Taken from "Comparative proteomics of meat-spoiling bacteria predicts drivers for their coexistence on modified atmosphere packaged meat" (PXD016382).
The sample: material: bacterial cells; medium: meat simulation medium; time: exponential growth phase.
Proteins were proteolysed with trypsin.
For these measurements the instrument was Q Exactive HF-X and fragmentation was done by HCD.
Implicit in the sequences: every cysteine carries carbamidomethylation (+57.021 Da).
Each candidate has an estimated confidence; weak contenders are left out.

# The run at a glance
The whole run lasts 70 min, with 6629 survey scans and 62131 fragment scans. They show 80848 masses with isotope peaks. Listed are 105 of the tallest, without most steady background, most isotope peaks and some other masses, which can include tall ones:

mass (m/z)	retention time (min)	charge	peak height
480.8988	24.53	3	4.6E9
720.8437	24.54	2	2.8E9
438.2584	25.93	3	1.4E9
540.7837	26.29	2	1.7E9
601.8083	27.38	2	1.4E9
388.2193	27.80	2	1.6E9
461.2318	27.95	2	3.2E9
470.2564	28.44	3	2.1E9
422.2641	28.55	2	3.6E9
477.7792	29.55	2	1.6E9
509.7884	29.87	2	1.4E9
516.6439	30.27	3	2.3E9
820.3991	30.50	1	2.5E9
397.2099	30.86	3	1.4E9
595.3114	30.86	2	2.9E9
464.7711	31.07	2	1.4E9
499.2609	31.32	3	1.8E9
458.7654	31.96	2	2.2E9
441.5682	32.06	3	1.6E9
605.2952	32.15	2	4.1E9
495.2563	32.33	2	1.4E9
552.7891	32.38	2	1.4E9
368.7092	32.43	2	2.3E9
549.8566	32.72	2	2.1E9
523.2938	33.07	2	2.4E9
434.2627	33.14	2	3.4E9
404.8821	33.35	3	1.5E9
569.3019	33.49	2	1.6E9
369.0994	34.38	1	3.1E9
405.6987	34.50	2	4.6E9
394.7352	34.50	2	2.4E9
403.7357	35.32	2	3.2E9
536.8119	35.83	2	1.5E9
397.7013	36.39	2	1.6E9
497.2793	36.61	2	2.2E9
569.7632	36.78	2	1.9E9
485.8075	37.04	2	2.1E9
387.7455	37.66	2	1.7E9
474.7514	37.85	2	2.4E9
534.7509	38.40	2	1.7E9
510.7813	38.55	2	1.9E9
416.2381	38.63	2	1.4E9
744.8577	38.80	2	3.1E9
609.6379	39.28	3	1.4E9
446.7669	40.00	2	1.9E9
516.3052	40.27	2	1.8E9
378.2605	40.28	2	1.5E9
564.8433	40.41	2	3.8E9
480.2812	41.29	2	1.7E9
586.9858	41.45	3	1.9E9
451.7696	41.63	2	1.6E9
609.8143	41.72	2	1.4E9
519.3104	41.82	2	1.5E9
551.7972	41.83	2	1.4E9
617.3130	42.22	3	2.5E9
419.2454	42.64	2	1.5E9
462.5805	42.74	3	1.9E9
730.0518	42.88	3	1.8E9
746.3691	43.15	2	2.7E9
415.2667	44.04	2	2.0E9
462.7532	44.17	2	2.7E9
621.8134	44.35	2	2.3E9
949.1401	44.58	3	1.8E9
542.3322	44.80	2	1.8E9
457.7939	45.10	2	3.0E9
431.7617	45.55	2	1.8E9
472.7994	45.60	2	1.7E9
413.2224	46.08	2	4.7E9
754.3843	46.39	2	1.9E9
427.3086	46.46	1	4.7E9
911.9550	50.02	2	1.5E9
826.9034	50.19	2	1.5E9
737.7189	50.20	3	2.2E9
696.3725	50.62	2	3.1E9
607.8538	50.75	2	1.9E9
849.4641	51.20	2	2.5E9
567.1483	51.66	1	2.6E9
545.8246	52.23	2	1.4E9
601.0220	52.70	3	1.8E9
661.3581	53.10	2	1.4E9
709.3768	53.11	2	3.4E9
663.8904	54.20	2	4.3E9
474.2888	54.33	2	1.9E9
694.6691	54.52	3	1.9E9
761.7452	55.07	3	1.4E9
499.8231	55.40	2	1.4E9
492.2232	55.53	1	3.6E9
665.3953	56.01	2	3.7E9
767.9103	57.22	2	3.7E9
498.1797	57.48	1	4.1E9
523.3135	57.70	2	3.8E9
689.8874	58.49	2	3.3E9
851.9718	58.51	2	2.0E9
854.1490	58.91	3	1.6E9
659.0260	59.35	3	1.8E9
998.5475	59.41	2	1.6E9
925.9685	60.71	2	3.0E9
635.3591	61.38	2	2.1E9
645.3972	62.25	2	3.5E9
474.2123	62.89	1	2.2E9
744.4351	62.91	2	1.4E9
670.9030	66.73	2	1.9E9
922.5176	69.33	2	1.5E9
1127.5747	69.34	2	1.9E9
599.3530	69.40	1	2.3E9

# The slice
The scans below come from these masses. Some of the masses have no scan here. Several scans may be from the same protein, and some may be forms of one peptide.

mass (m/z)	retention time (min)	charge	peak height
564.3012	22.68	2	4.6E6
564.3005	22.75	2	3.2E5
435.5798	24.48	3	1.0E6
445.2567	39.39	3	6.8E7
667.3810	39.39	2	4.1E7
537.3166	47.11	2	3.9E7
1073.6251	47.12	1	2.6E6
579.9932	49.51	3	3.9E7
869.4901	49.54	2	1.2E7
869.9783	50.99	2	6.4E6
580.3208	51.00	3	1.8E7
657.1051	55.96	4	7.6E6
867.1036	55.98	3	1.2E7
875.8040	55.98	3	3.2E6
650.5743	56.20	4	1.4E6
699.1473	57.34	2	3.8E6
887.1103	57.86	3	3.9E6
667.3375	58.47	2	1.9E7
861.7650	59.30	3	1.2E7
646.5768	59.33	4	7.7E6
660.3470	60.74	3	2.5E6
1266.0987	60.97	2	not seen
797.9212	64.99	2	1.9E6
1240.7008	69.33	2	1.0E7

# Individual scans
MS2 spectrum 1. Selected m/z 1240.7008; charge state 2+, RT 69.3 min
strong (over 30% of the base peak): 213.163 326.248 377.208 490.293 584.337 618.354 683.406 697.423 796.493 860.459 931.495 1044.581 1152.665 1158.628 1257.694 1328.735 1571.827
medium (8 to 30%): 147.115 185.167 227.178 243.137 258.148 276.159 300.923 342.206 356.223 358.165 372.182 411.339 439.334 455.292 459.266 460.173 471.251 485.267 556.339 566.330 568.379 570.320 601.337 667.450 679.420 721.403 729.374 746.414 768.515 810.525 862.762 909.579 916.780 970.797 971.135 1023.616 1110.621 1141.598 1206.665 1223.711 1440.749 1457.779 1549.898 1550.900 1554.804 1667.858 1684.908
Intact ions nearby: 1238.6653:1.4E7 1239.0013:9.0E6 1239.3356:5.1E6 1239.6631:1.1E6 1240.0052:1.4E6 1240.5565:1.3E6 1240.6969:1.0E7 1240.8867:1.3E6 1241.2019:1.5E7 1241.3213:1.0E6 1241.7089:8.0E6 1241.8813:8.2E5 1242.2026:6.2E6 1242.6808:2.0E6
Possible identities:
  IVLLEEVLNEAVNLANQQITEK, firm, 99%
Marked peaks:
147.115  y1
185.167  a2
213.163  b2
227.178  int(LL)
243.137  int(LE)
258.148  y2-18
276.159  y2
326.248  b3
342.206  int(EVL)
356.223  int(LLE)
358.165  int(EEV)
372.182  int(LEE)
377.208  y3
411.339  a4
439.334  b4
455.292  int(VLLE)
471.251  int(LEEV)
485.267  int(LLEE)
490.293  y4
568.379  b5
618.354  y5
697.423  b6
746.414  y6
796.493  b7
860.459  y7
909.579  b8
931.495  y8
1023.616  b9
1044.581  y9
1141.598  y10-17
1152.665  b10
1158.628  y10
1223.711  b11
1257.694  y11
1328.735  y12
1440.749  y13-17
1457.779  y13
1549.898  b14
1550.900  b14 M+1
1554.804  y14-17
1571.827  y14
1684.908  y15

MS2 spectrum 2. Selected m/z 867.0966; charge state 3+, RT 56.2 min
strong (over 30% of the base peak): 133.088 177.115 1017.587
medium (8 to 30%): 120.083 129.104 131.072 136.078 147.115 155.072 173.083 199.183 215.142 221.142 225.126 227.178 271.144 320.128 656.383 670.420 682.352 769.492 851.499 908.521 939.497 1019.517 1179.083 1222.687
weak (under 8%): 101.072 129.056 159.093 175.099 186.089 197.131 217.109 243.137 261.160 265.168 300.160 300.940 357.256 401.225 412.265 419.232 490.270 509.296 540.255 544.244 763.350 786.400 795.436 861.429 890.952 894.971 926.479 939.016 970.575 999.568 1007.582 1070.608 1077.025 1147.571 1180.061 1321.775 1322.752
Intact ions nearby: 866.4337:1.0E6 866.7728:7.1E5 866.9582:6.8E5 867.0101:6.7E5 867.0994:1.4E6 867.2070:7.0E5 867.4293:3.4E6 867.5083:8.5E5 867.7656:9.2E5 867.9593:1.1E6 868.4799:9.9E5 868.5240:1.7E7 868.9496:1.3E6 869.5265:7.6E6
Possible identities:
  ELGFDWADQM(+15.99)HHVPFGLITQGGK, good, 90%
Marked peaks:
101.072  imm. Q
120.083  imm. F
129.104  y1-18
147.115  y1
159.093  imm. W
215.142  a2
225.126  b2-18
243.137  b2
261.160  y3
300.160  b3
320.128  int(GFD)
401.225  int(VPFG)
490.270  y5
509.296  y10^2+
544.244  b5-18
861.429  parent-17^3+
890.952  y16^2+
926.479  y17^2+
999.568  y10-18
1017.587  y10
1019.517  y18^2+
1077.025  y19^2+
1179.083  y21^2+

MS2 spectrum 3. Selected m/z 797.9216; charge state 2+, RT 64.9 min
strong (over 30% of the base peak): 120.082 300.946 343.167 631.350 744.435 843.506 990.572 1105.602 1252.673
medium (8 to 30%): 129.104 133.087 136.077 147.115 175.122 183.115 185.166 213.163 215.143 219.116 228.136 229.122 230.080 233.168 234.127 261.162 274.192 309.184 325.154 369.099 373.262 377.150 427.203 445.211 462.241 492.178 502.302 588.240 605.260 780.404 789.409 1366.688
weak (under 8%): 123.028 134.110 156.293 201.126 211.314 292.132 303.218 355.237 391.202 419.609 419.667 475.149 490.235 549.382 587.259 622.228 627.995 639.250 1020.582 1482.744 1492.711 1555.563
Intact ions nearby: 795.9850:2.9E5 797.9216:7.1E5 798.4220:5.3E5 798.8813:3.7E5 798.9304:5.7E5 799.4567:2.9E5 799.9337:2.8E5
Possible identities:
  LN(+0.98)NFDFVLEEVVR, good, 95%
Marked peaks:
120.082  imm. F
175.122  y1
185.166  int(VL-28)
201.126  a2
213.163  int(VL)
229.122  b2
230.080  int(N(+0.98)N)
274.192  y2
325.154  b3-18
343.167  b3
373.262  y3
377.150  int(N(+0.98)NF)
462.241  a4
490.235  b4
492.178  int(N(+0.98)NFD)
502.302  y4
587.259  b5-18
588.240  b5-17
605.260  b5
631.350  y5
744.435  y6
789.409  parent-17^2+
843.506  y7
990.572  y8
1105.602  y9
1252.673  y10

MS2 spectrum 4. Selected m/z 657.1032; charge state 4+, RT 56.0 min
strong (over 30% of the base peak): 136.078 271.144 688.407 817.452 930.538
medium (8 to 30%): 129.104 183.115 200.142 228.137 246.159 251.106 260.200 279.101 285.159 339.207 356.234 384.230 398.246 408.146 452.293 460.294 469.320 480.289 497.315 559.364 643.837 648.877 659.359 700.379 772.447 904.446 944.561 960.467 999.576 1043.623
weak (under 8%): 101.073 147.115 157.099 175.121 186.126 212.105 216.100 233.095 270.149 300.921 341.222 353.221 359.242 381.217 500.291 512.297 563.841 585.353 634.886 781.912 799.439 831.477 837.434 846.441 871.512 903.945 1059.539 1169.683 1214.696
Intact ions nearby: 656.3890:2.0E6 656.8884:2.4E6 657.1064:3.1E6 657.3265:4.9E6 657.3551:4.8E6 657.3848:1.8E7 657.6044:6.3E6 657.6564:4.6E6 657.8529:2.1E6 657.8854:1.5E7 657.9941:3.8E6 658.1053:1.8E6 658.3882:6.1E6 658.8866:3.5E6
Possible identities:
  NPDLADKDTTASQVGIGAVIFHDLK, good, 90%
Marked peaks:
101.073  imm. Q
129.104  y1-18
147.115  y1
212.105  b2
260.200  y2
500.291  y9^2+
634.886  y12^2+
659.359  y5
772.447  y6
871.512  y7
999.576  y9
1169.683  y11
Probable second peptide in the scan: VGNLLEEVTIAR/2 at m/z 657.39, with b2 157.099, y1 175.121, y2 246.159, b3 271.144, y3 359.242, b4 384.230, y4 460.294, b5 497.315, y5 559.364, y6 688.407, y7 817.452, y8 930.538, y9 1043.623, y11 1214.696

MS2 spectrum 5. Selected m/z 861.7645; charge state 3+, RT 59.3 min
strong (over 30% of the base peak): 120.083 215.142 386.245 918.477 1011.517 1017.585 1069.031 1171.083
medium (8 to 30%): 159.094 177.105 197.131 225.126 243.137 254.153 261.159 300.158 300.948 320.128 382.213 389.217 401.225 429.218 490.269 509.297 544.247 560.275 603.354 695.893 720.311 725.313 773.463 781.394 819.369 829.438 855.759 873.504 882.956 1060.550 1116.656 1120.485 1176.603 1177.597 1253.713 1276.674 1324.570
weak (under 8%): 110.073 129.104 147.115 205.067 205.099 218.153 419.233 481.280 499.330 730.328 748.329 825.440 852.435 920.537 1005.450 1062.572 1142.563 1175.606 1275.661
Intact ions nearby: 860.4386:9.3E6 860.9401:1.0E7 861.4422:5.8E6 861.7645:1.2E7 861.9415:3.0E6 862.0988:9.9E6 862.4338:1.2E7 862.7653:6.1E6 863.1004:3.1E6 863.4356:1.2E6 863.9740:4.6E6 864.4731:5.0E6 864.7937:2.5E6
Relative to scan 2, this peptide measures about 16.00 Da lighter. Shared peaks include scan 2's b2, b3, y1, y3, y5, y10 and y10^2+. Moved by the same mass, divided by the ion's charge: scan 2's y16^2+ to 882.956, y17^2+ to 918.477, y18^2+ to 1011.517, y19^2+ to 1069.031, y21^2+ to 1171.083.
Possible identities:
  ELGFDWADQMHHVPFGLITQGGK, firm, 99%
Marked peaks:
110.073  imm. H
120.083  imm. F
129.104  y1-18
147.115  y1
159.094  imm. W
177.105  int(GF-28)
197.131  int(VP)
205.099  int(GF)
215.142  a2
225.126  b2-18
243.137  b2
261.159  y3
300.158  b3
320.128  int(GFD)
389.217  y4
401.225  int(VPFG)
429.218  b4-18
490.269  y5
509.297  y10^2+
544.247  b5-18
603.354  y6
695.893  y13^2+
725.313  b12-18^2+
730.328  b6-18
773.463  y8
819.369  b7
825.440  y15^2+
855.759  parent-18^3+
882.956  y16^2+
918.477  y17^2+
920.537  y9
1011.517  y18^2+
1017.585  y10
1069.031  y19^2+
1116.656  y11
1142.563  y20^2+
1171.083  y21^2+
1253.713  y12

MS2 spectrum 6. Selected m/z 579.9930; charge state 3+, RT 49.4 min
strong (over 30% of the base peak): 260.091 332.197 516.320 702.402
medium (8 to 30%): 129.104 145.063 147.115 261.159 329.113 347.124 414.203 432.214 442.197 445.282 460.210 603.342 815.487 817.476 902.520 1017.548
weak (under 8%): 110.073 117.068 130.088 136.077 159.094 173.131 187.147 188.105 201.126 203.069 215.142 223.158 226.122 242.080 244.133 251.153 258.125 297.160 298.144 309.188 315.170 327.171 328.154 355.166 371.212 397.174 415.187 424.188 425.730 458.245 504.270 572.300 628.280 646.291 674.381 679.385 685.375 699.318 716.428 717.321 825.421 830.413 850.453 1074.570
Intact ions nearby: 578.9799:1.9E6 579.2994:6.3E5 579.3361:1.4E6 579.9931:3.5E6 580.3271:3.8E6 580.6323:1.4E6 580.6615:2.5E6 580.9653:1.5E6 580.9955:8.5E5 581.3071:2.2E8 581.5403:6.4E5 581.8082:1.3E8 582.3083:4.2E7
Possible identities:
  HILTVDNGATIVDLEK, good, 90%
Marked peaks:
110.073  imm. H
129.104  y1-18
130.088  y1-17
147.115  y1
223.158  a2
251.153  b2
425.730  b8^2+
504.270  y4
603.342  y5
679.385  b6
716.428  y6
817.476  y7
850.453  b8

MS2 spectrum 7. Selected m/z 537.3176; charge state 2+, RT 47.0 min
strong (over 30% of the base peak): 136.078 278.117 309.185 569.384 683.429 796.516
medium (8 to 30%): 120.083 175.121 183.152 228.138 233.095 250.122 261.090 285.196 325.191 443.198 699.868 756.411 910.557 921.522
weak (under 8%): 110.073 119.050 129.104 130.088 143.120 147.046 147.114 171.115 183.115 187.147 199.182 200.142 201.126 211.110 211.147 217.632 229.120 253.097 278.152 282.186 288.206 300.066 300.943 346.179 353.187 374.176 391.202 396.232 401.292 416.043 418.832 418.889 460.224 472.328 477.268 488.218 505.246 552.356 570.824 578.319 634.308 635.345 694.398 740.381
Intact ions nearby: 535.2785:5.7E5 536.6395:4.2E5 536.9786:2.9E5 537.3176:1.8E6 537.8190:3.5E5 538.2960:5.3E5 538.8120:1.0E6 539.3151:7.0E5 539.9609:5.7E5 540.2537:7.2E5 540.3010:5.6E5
Possible identities:
  YNLNPALIR, firm, 99%
Marked peaks:
136.078  imm. Y
175.121  y1
200.142  int(NL-28)
228.138  int(NL)
250.122  a2
261.090  b2-17
278.117  b2
282.186  int(PAL)
285.196  y5^2+
288.206  y2
325.191  int(LNP)
374.176  b3-17
391.202  b3
396.232  int(LNPA)
401.292  y3
472.328  y4
488.218  b4-17
505.246  b4
552.356  y5-17
569.384  y5
683.429  y6
796.516  y7
910.557  y8

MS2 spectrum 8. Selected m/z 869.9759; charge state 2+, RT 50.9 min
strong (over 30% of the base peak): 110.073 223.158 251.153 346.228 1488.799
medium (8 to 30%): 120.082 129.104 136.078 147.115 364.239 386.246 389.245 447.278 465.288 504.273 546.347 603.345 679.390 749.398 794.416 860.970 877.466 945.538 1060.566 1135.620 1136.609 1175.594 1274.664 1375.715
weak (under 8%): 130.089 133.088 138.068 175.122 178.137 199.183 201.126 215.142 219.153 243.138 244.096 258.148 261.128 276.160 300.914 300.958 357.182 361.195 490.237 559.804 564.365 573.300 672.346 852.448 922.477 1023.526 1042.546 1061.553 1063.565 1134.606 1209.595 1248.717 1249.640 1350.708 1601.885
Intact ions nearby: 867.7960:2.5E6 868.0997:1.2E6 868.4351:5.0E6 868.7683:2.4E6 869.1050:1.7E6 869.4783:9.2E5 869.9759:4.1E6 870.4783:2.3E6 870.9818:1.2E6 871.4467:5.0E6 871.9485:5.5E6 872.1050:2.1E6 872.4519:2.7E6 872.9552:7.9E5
Against scan 6, this peptide measures about 0.98 Da heavier. The peaks in common include that scan's b2, b6, y1, y4 and y5.
Possible identities:
  HILTVDN(+0.98)GATIVDLEK, firm, 99%
Marked peaks:
110.073  imm. H
129.104  y1-18
130.089  y1-17
147.115  y1
201.126  int(TV)
215.142  int(LT)
223.158  a2
243.138  int(LE)
244.096  int(N(+0.98)GA)
251.153  b2
258.148  y2-18
276.160  y2
346.228  b3-18
364.239  b3
389.245  y3
447.278  b4-18
465.288  b4
504.273  y4
546.347  b5-18
559.804  b11-18^2+
603.345  y5
679.390  b6
794.416  b7
860.970  parent-18^2+
922.477  b9
945.538  y9
1023.526  b10
1042.546  y10-18
1060.566  y10
1136.609  b11
1175.594  y11
1274.664  y12
1350.708  b13
1375.715  y13
1488.799  y14
1601.885  y15

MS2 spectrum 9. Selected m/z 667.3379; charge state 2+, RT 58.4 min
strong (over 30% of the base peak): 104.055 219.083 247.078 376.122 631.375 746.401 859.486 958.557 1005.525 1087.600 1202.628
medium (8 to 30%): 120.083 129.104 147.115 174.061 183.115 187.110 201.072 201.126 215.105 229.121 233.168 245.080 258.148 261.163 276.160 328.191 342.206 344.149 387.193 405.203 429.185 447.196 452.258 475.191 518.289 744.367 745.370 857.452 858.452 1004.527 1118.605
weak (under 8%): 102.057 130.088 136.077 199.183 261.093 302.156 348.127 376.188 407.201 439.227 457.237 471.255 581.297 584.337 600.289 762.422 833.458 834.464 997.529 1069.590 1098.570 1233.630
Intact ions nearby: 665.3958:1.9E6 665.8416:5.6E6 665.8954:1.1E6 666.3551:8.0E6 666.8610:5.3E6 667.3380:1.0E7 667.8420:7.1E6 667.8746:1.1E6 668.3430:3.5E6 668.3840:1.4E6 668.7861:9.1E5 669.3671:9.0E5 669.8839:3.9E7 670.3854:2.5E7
Possible identities:
  MDEVLDLLEEK, firm, 99%
Marked peaks:
102.057  imm. E
104.055  imm. M
129.104  y1-18
130.088  y1-17
147.115  y1
201.126  int(EV-28)
219.083  a2
229.121  int(EV)
245.080  int(DE)
247.078  b2
258.148  y2-18
276.160  y2
342.206  int(EVL)
344.149  int(DEV)
348.127  a3
376.122  b3
387.193  y3-18
405.203  y3
447.196  a4
457.237  int(DEVL)
475.191  b4
518.289  y4
631.375  y5
746.401  y6
859.486  y7
958.557  y8
1069.590  y9-18
1087.600  y9
1202.628  y10
Probable second peptide in the scan: VDIFLYESFAK/2 at m/z 666.36, with b2 215.105, b3 328.191, y4 452.258, y5 581.297, y6 744.367, y7 857.452, y8 1004.527

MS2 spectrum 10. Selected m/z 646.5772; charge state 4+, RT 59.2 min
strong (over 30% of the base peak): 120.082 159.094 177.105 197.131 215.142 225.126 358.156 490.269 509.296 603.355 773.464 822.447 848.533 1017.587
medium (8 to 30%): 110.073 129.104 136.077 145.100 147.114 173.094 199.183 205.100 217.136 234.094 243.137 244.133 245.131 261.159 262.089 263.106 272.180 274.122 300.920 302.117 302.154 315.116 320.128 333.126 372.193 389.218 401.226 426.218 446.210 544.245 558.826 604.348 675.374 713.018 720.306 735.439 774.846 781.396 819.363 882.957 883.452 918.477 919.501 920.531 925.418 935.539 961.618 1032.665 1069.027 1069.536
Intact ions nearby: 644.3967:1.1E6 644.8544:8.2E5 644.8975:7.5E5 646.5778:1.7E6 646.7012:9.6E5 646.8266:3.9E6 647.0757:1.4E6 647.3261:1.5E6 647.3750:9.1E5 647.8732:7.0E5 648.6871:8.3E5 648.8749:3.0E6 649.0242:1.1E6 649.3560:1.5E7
Same neutral mass as scan 5, in a different charge state and at about the same time. Shared peaks include that scan's y6, y8, y9, y10, y10^2+, y16^2+, y17^2+ and y19^2+.
Possible identities:
  ELGFDWADQMHHVPFGLITQGGK, firm, 99%
Marked peaks:
110.073  imm. H
120.082  imm. F
129.104  y1-18
147.114  y1
159.094  imm. W
177.105  int(GF-28)
197.131  int(VP)
205.100  int(GF)
215.142  a2
217.136  int(PF-28)
225.126  b2-18
243.137  b2
244.133  y3-17
245.131  int(PF)
261.159  y3
263.106  int(FD)
274.122  int(DW-28)
302.117  int(DW)
302.154  int(PFG)
320.128  int(GFD)
372.193  y4-17
389.218  y4
401.226  int(VPFG)
490.269  y5
509.296  y10^2+
544.245  b5-18
558.826  y11^2+
603.355  y6
713.018  y19^3+
773.464  y8
774.846  b13-18^2+
882.957  y16^2+
883.452  y16^2+ M+1
918.477  y17^2+
920.531  y9
925.418  b16-18^2+
1017.587  y10
1069.027  y19^2+
1069.536  y19^2+ M+1

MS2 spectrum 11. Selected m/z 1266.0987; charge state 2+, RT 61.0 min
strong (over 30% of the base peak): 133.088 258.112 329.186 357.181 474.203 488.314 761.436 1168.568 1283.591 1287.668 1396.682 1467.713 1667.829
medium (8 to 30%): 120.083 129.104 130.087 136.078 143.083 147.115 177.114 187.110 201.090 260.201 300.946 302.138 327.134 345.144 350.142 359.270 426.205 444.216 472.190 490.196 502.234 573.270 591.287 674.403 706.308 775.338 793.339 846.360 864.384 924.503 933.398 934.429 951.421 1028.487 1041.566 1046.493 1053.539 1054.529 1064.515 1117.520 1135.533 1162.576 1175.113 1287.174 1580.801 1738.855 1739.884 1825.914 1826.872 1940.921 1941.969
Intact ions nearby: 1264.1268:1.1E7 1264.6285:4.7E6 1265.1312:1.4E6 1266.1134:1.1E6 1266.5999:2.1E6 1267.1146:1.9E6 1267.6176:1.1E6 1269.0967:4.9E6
Possible identities:
  AADVSFDSASLALDDEYSWEVIK, good, 90%
Marked peaks:
120.083  imm. F
129.104  y1-18
130.087  y1-17
136.078  imm. Y
143.083  b2
147.115  y1
187.110  int(VS)
258.112  b3
260.201  y2
302.138  int(DVS)
329.186  a4
350.142  int(SFD)
357.181  b4
359.270  y3
426.205  b5-18
444.216  b5
488.314  y4
502.234  int(SWEV)
573.270  b6-18
591.287  b6
674.403  y5
706.308  b7
761.436  y6
775.338  b8-18
793.339  b8
846.360  b9-18
864.384  b9
924.503  y7
933.398  b10-18
951.421  b10
1046.493  b11-18
1053.539  y8
1064.515  b11
1117.520  b12-18
1135.533  b12
1168.568  y9
1283.591  y10
1396.682  y11
1467.713  y12
1580.801  y13
1667.829  y14
1738.855  y15
1825.914  y16
1940.921  y17

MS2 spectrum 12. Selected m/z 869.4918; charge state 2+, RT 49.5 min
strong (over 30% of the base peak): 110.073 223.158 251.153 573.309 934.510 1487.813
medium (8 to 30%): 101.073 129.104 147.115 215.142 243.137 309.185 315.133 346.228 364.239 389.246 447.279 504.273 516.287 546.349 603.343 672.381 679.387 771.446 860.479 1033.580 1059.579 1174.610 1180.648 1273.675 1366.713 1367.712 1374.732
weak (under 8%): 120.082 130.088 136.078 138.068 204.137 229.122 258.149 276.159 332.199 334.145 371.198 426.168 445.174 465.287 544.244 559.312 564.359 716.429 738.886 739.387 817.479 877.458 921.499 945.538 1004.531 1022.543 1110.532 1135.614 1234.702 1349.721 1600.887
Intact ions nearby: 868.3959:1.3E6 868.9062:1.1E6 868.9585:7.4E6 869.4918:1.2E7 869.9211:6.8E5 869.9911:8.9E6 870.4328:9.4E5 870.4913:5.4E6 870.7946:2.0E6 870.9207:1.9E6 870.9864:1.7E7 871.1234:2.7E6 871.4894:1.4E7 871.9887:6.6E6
Same neutral mass as scan 6, at another charge and at about the same time. The peaks in common include that scan's b2, b6, y1, y4, y5, y6 and y7.
Possible identities:
  HILTVDNGATIVDLEK, good, 90%
Marked peaks:
110.073  imm. H
129.104  y1-18
130.088  y1-17
147.115  y1
215.142  int(LT)
223.158  a2
229.122  int(DL)
251.153  b2
258.149  y2-18
276.159  y2
346.228  b3-18
364.239  b3
389.246  y3
447.279  b4-18
465.287  b4
504.273  y4
546.349  b5-18
559.312  b11-18^2+
564.359  b5
603.343  y5
679.387  b6
716.429  y6
817.479  y7
860.479  parent-18^2+
921.499  b9
945.538  y9
1004.531  b10-18
1022.543  b10
1059.579  y10
1135.614  b11
1174.610  y11
1234.702  b12
1273.675  y12
1349.721  b13
1374.732  y13
1487.813  y14
1600.887  y15
Probable second peptide in the scan: IEQGEFVYVVGPSGAGK/2 at m/z 868.96, with y2 204.137, b2 243.137, y4 332.199, b3 371.198, y6 516.287, y7 573.309, y8 672.381, y9 771.446, y10 934.510, y11 1033.580, y12 1180.648, y14 1366.713

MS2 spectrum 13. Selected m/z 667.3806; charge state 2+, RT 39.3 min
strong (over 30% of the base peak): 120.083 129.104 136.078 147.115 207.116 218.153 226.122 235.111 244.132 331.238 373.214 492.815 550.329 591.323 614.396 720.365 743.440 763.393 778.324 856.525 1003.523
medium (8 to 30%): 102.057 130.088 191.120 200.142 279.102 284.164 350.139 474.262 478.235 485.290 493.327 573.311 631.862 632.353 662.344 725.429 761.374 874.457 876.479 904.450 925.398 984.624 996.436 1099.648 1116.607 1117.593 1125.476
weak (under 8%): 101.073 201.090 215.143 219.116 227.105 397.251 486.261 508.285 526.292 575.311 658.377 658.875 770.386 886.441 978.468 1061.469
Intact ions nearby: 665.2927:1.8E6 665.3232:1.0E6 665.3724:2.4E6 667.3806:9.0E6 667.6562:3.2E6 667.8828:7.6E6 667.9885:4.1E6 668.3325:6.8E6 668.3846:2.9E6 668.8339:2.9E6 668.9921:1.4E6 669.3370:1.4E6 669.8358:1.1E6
Possible identities:
  AYDKLEPSVIAK, firm, 99%
Marked peaks:
102.057  imm. E
129.104  y1-18
130.088  y1-17
136.078  imm. Y
147.115  y1
200.142  y2-18
207.116  a2
218.153  y2
227.105  int(EP)
235.111  b2
244.132  int(DK)
279.102  int(YD)
284.164  int(PSV)
331.238  y3
350.139  b3
397.251  int(PSVI)
478.235  b4
486.261  int(DKLE)
492.815  y9^2+
550.329  y10^2+
573.311  b5-18
591.323  b5
614.396  y6
631.862  y11^2+
658.377  parent-18^2+
658.875  parent-18^2+ M+1
720.365  b6
725.429  y7-18
743.440  y7
856.525  y8
886.441  b8-18
904.450  b8
984.624  y9
1003.523  b9
1099.648  y10
1116.607  b10

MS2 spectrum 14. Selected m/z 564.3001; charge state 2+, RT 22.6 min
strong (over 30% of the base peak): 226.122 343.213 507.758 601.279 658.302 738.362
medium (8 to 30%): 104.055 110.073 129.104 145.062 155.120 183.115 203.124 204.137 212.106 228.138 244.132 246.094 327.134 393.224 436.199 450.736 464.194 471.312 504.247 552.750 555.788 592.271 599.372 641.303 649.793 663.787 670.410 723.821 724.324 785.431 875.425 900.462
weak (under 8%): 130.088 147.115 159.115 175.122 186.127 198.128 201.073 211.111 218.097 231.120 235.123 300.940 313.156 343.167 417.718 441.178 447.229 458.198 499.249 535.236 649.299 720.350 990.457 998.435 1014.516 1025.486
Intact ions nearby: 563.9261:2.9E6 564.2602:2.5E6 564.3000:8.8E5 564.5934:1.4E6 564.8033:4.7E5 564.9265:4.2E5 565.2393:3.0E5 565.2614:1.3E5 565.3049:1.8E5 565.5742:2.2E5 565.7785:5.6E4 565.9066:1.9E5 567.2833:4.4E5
Possible identities:
  LNDDAQKPAR, firm, 99%
Marked peaks:
175.122  y1
211.111  b2-17
228.138  b2
343.167  b3
343.213  y3
393.224  y7^2+
450.736  y8^2+
458.198  b4
471.312  y4
499.249  y9-17^2+
507.758  y9^2+
555.788  parent-17^2+
599.372  y5
670.410  y6
785.431  y7
900.462  y8
1014.516  y9

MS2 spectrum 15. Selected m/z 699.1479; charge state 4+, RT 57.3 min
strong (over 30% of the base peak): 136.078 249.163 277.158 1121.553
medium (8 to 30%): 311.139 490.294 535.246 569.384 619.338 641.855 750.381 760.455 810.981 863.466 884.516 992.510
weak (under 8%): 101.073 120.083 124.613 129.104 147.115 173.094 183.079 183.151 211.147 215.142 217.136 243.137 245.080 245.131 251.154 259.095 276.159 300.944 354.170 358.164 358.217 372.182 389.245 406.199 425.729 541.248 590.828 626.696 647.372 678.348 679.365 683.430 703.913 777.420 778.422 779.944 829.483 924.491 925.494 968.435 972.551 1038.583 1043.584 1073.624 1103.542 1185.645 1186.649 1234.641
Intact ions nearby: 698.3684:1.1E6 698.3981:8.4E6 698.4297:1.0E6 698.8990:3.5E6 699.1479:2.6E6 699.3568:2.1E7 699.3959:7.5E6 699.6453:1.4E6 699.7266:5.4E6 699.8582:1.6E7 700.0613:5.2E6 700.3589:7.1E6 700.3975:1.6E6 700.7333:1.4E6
Possible identities:
  HILTVDNGATIVDLEKYNLNPALIR via the M+1 peak, fair, 65%
Marked peaks:
136.078  imm. Y
251.154  b2
425.729  b8^2+
569.384  y5
683.430  y6
779.944  y13^2+
829.483  y14^2+
1073.624  y9

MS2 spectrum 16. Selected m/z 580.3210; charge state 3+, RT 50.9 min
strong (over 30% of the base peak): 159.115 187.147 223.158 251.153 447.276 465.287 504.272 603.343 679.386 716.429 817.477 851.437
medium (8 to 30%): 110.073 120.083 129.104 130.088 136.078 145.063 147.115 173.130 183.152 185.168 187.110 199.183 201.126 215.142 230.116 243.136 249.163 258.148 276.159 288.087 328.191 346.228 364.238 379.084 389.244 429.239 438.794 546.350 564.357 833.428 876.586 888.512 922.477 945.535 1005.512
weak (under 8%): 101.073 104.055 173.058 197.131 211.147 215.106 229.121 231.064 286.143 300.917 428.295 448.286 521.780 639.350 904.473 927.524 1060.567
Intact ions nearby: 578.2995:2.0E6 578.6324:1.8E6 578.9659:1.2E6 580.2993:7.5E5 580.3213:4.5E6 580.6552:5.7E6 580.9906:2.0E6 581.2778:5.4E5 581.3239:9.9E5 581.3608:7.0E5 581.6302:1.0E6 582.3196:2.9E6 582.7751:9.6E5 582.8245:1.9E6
Same neutral mass as scan 8, in a different charge state and at about the same time. Shared peaks include that scan's b9, y1, y2, y3, y4, y5, y9 and y10.
Possible identities:
  HILTVDN(+0.98)GATIVDLEK, firm, 99%
Marked peaks:
110.073  imm. H
129.104  y1-18
130.088  y1-17
145.063  int(N(+0.98)G-28)
147.115  y1
173.058  int(N(+0.98)G)
173.130  int(TV-28)
187.110  int(VD-28)
187.147  int(LT-28)
197.131  int(LT-18)
201.126  int(TV)
215.106  int(VD)
215.142  int(LT)
223.158  a2
229.121  int(DL)
230.116  int(GAT)
231.064  int(DN(+0.98))
243.136  int(LE)
251.153  b2
258.148  y2-18
276.159  y2
288.087  int(DN(+0.98)G)
328.191  int(IVD)
346.228  b3-18
364.238  b3
389.244  y3
429.239  int(LTVD)
447.276  b4-18
465.287  b4
504.272  y4
521.780  y10-18^2+
546.350  b5-18
564.357  b5
603.343  y5
679.386  b6
716.429  y6
817.477  y7
833.428  b8-18
851.437  b8
888.512  y8
922.477  b9
927.524  y9-18
945.535  y9
1005.512  b10-18
1060.567  y10

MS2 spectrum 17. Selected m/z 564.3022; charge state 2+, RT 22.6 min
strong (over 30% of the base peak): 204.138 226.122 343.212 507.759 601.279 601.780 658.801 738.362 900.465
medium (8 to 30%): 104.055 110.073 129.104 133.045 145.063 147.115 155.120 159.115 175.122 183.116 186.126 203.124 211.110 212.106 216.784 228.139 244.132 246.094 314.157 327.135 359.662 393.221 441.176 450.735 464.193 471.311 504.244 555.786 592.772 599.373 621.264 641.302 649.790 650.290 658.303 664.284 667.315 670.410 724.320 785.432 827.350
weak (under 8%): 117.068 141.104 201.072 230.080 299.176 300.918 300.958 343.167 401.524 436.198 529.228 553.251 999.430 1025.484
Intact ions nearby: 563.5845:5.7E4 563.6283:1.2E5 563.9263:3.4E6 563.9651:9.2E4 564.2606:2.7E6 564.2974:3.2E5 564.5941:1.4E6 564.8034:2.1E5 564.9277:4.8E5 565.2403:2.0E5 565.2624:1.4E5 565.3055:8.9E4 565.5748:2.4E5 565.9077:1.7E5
Same precursor as scan 14 and at about the same time. Shared peaks include scan 14's y4, y5, y6, y7, y7^2+, y8, y8^2+ and y9^2+.
Possible identities:
  LNDDAQKPAR, firm, 99%
Marked peaks:
175.122  y1
211.110  b2-17
228.139  b2
343.167  b3
343.212  y3
393.221  y7^2+
450.735  y8^2+
471.311  y4
507.759  y9^2+
529.228  b5
555.786  parent-17^2+
599.373  y5
670.410  y6
785.432  y7
900.465  y8

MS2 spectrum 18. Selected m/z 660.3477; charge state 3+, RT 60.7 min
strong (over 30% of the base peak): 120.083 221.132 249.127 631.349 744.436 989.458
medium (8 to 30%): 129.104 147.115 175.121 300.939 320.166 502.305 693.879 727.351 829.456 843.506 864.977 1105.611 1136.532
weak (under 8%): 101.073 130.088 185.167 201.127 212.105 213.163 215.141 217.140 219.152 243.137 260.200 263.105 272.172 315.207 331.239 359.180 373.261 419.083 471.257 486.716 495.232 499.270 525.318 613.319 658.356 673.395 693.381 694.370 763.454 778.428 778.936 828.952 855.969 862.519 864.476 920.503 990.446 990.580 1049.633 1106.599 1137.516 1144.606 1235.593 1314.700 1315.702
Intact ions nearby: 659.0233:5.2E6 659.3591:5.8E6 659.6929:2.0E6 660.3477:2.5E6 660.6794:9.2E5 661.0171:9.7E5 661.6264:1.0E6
Against scan 3, the neutral mass is about 384.19 Da heavier. Shared peaks include scan 3's y1, y3, y4, y5, y6, y7, y8 and y9. Shifted by that mass: that scan's b2 to 613.319 (b5 here), b3 to 727.351 (b6 here), b5 to 989.458 (b8 here).
Possible identities:
  NDRLNNFDFVLEEVVR, firm, 99%
Marked peaks:
120.083  imm. F
175.121  y1
185.167  int(VL-28)
213.163  int(VL)
215.141  int(LE-28)
243.137  int(LE)
263.105  int(FD)
373.261  y3
486.716  b8-17^2+
495.232  b8^2+
499.270  b4
502.305  y4
613.319  b5
631.349  y5
727.351  b6
744.436  y6
843.506  y7
989.458  b8
990.580  y8
1105.611  y9
1136.532  b9
1235.593  b10

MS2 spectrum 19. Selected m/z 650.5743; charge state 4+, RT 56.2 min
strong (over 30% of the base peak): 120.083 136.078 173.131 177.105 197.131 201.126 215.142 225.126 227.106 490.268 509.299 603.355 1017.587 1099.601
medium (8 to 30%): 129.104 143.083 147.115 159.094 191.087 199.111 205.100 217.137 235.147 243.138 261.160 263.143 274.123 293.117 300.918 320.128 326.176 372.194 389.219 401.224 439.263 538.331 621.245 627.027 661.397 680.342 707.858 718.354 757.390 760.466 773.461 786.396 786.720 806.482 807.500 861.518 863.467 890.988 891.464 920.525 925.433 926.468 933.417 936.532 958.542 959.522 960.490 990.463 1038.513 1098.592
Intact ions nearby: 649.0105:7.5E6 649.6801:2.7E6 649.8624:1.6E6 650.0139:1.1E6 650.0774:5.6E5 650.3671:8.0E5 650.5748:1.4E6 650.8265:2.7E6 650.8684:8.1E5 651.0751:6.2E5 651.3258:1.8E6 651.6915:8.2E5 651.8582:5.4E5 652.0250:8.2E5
The same neutral mass as scan 2, at another charge and at about the same time. Recurring here: scan 2's b2, y1, y3, y5, y10, y10^2+ and y17^2+.
Possible identities:
  ELGFDWADQM(+15.99)HHVPFGLITQGGK, firm, 99%
Marked peaks:
120.083  imm. F
129.104  y1-18
147.115  y1
159.094  imm. W
177.105  int(GF-28)
197.131  int(VP)
205.100  int(GF)
215.142  a2
225.126  b2-18
243.138  b2
261.160  y3
320.128  int(GFD)
372.194  y4-17
389.219  y4
401.224  int(VPFG)
490.268  y5
509.299  y10^2+
603.355  y6
718.354  y19^3+
773.461  y8
786.396  y21^3+
920.525  y9
926.468  y17^2+
933.417  b16-18^2+
990.463  b17-17^2+
1017.587  y10

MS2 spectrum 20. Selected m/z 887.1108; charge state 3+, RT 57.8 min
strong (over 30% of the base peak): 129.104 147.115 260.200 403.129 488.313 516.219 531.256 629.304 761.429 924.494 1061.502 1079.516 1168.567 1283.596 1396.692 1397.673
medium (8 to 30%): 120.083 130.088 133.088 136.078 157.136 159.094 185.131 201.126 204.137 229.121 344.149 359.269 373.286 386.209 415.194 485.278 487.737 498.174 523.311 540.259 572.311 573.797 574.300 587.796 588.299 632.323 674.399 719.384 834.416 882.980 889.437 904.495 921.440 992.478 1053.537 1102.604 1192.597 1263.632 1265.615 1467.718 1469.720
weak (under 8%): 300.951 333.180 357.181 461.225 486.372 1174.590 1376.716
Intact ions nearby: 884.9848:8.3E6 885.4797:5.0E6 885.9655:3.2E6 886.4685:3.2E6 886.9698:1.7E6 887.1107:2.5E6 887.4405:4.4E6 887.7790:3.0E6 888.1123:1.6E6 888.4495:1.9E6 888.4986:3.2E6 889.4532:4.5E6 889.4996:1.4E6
Against scan 11, this peptide measures about 128.13 Da heavier. Shared peaks include that scan's y5, y6, y7, y8, y9, y10, y11 and y12.
Possible identities:
  KAADVSFDSASLALDDEYSWEVIK, firm, 99%
Marked peaks:
120.083  imm. F
129.104  y1-18
130.088  y1-17
136.078  imm. Y
147.115  y1
157.136  int(LA-28)
159.094  imm. W
185.131  int(LA)
201.126  int(SL)
229.121  int(LD)
260.200  y2
344.149  int(LDD)
357.181  int(AADV)
359.269  y3
386.209  b4
461.225  b9^2+
485.278  b5
487.737  b10-18^2+
488.313  y4
531.256  b11-18^2+
540.259  b11^2+
572.311  b6
587.796  b12-18^2+
588.299  b12-18^2+ M+1
632.323  b13^2+
674.399  y5
719.384  b7
761.429  y6
834.416  y14^2+
921.440  b9
924.494  y7
992.478  b10
1053.537  y8
1061.502  b11-18
1079.516  b11
1168.567  y9
1174.590  b12-18
1192.597  b12
1263.632  b13
1283.596  y10
1376.716  b14
1396.692  y11
1467.718  y12

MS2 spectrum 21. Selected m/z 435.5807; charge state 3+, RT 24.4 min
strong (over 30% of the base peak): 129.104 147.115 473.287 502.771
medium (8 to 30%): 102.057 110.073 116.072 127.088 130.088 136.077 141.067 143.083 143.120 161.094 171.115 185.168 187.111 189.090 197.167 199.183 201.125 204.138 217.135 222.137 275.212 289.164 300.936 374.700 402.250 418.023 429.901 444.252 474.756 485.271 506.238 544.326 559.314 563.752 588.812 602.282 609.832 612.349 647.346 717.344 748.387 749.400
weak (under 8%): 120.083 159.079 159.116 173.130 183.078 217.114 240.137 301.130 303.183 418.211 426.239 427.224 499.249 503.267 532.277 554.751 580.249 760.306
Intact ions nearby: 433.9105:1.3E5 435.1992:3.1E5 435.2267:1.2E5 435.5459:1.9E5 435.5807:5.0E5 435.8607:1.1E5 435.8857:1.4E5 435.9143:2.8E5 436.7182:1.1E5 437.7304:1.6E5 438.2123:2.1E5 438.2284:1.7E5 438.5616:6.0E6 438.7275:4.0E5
Possible identities:
  KIDSLTDEQKK, firm, 99%
Marked peaks:
102.057  imm. E
129.104  y1-18
130.088  y1-17
147.115  y1
275.212  y2
374.700  y6^2+
426.239  b4-18
427.224  b4-17
429.901  parent-17^3+
444.252  b4
474.756  y8^2+
532.277  y9^2+
588.812  y10^2+
647.346  y5
748.387  y6

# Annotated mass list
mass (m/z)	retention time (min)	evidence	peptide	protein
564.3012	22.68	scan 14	LNDDAQKPAR	argS
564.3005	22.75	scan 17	LNDDAQKPAR	argS
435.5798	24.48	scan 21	KIDSLTDEQKK	ABC transporter domain-containing protein (A0AAW9JU97)
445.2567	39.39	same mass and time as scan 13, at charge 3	AYDKLEPSVIAK	argS
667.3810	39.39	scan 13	AYDKLEPSVIAK	argS
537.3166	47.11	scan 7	YNLNPALIR	argS
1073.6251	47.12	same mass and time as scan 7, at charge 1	YNLNPALIR	argS
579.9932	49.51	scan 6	HILTVDNGATIVDLEK	argS
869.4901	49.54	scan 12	HILTVDNGATIVDLEK	argS
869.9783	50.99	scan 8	HILTVDN(+0.98)GATIVDLEK	argS
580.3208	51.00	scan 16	HILTVDN(+0.98)GATIVDLEK	argS
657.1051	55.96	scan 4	NPDLADKDTTASQVGIGAVIFHDLK	argS
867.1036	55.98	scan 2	ELGFDWADQM(+15.99)HHVPFGLITQGGK	argS
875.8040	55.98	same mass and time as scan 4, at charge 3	NPDLADKDTTASQVGIGAVIFHDLK	argS
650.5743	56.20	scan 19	ELGFDWADQM(+15.99)HHVPFGLITQGGK	argS
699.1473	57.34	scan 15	HILTVDNGATIVDLEKYNLNPALIR via the M+1 peak (uncertain)	argS, if the peptide is right
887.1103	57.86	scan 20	KAADVSFDSASLALDDEYSWEVIK	argS
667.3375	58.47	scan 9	MDEVLDLLEEK	argS
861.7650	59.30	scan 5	ELGFDWADQMHHVPFGLITQGGK	argS
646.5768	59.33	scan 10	ELGFDWADQMHHVPFGLITQGGK	argS
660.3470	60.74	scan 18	NDRLNNFDFVLEEVVR	argS
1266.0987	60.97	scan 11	AADVSFDSASLALDDEYSWEVIK	argS
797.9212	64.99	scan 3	LN(+0.98)NFDFVLEEVVR	argS
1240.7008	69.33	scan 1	IVLLEEVLNEAVNLANQQITEK	argS

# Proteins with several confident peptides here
- Scans 1, 2, 3, 4, 5, 6, 7, 8, 9, 10, 11, 12, 13, 14, 16, 17, 18, 19 and 20: 12 peptides of Arginine--tRNA ligase (argS, A0AAW9K761). These scans cover residues 264-299, 348-370, 379-441, 463-486, 498-509 and 528-537 of its 563 residues. Scan 15 may belong here too.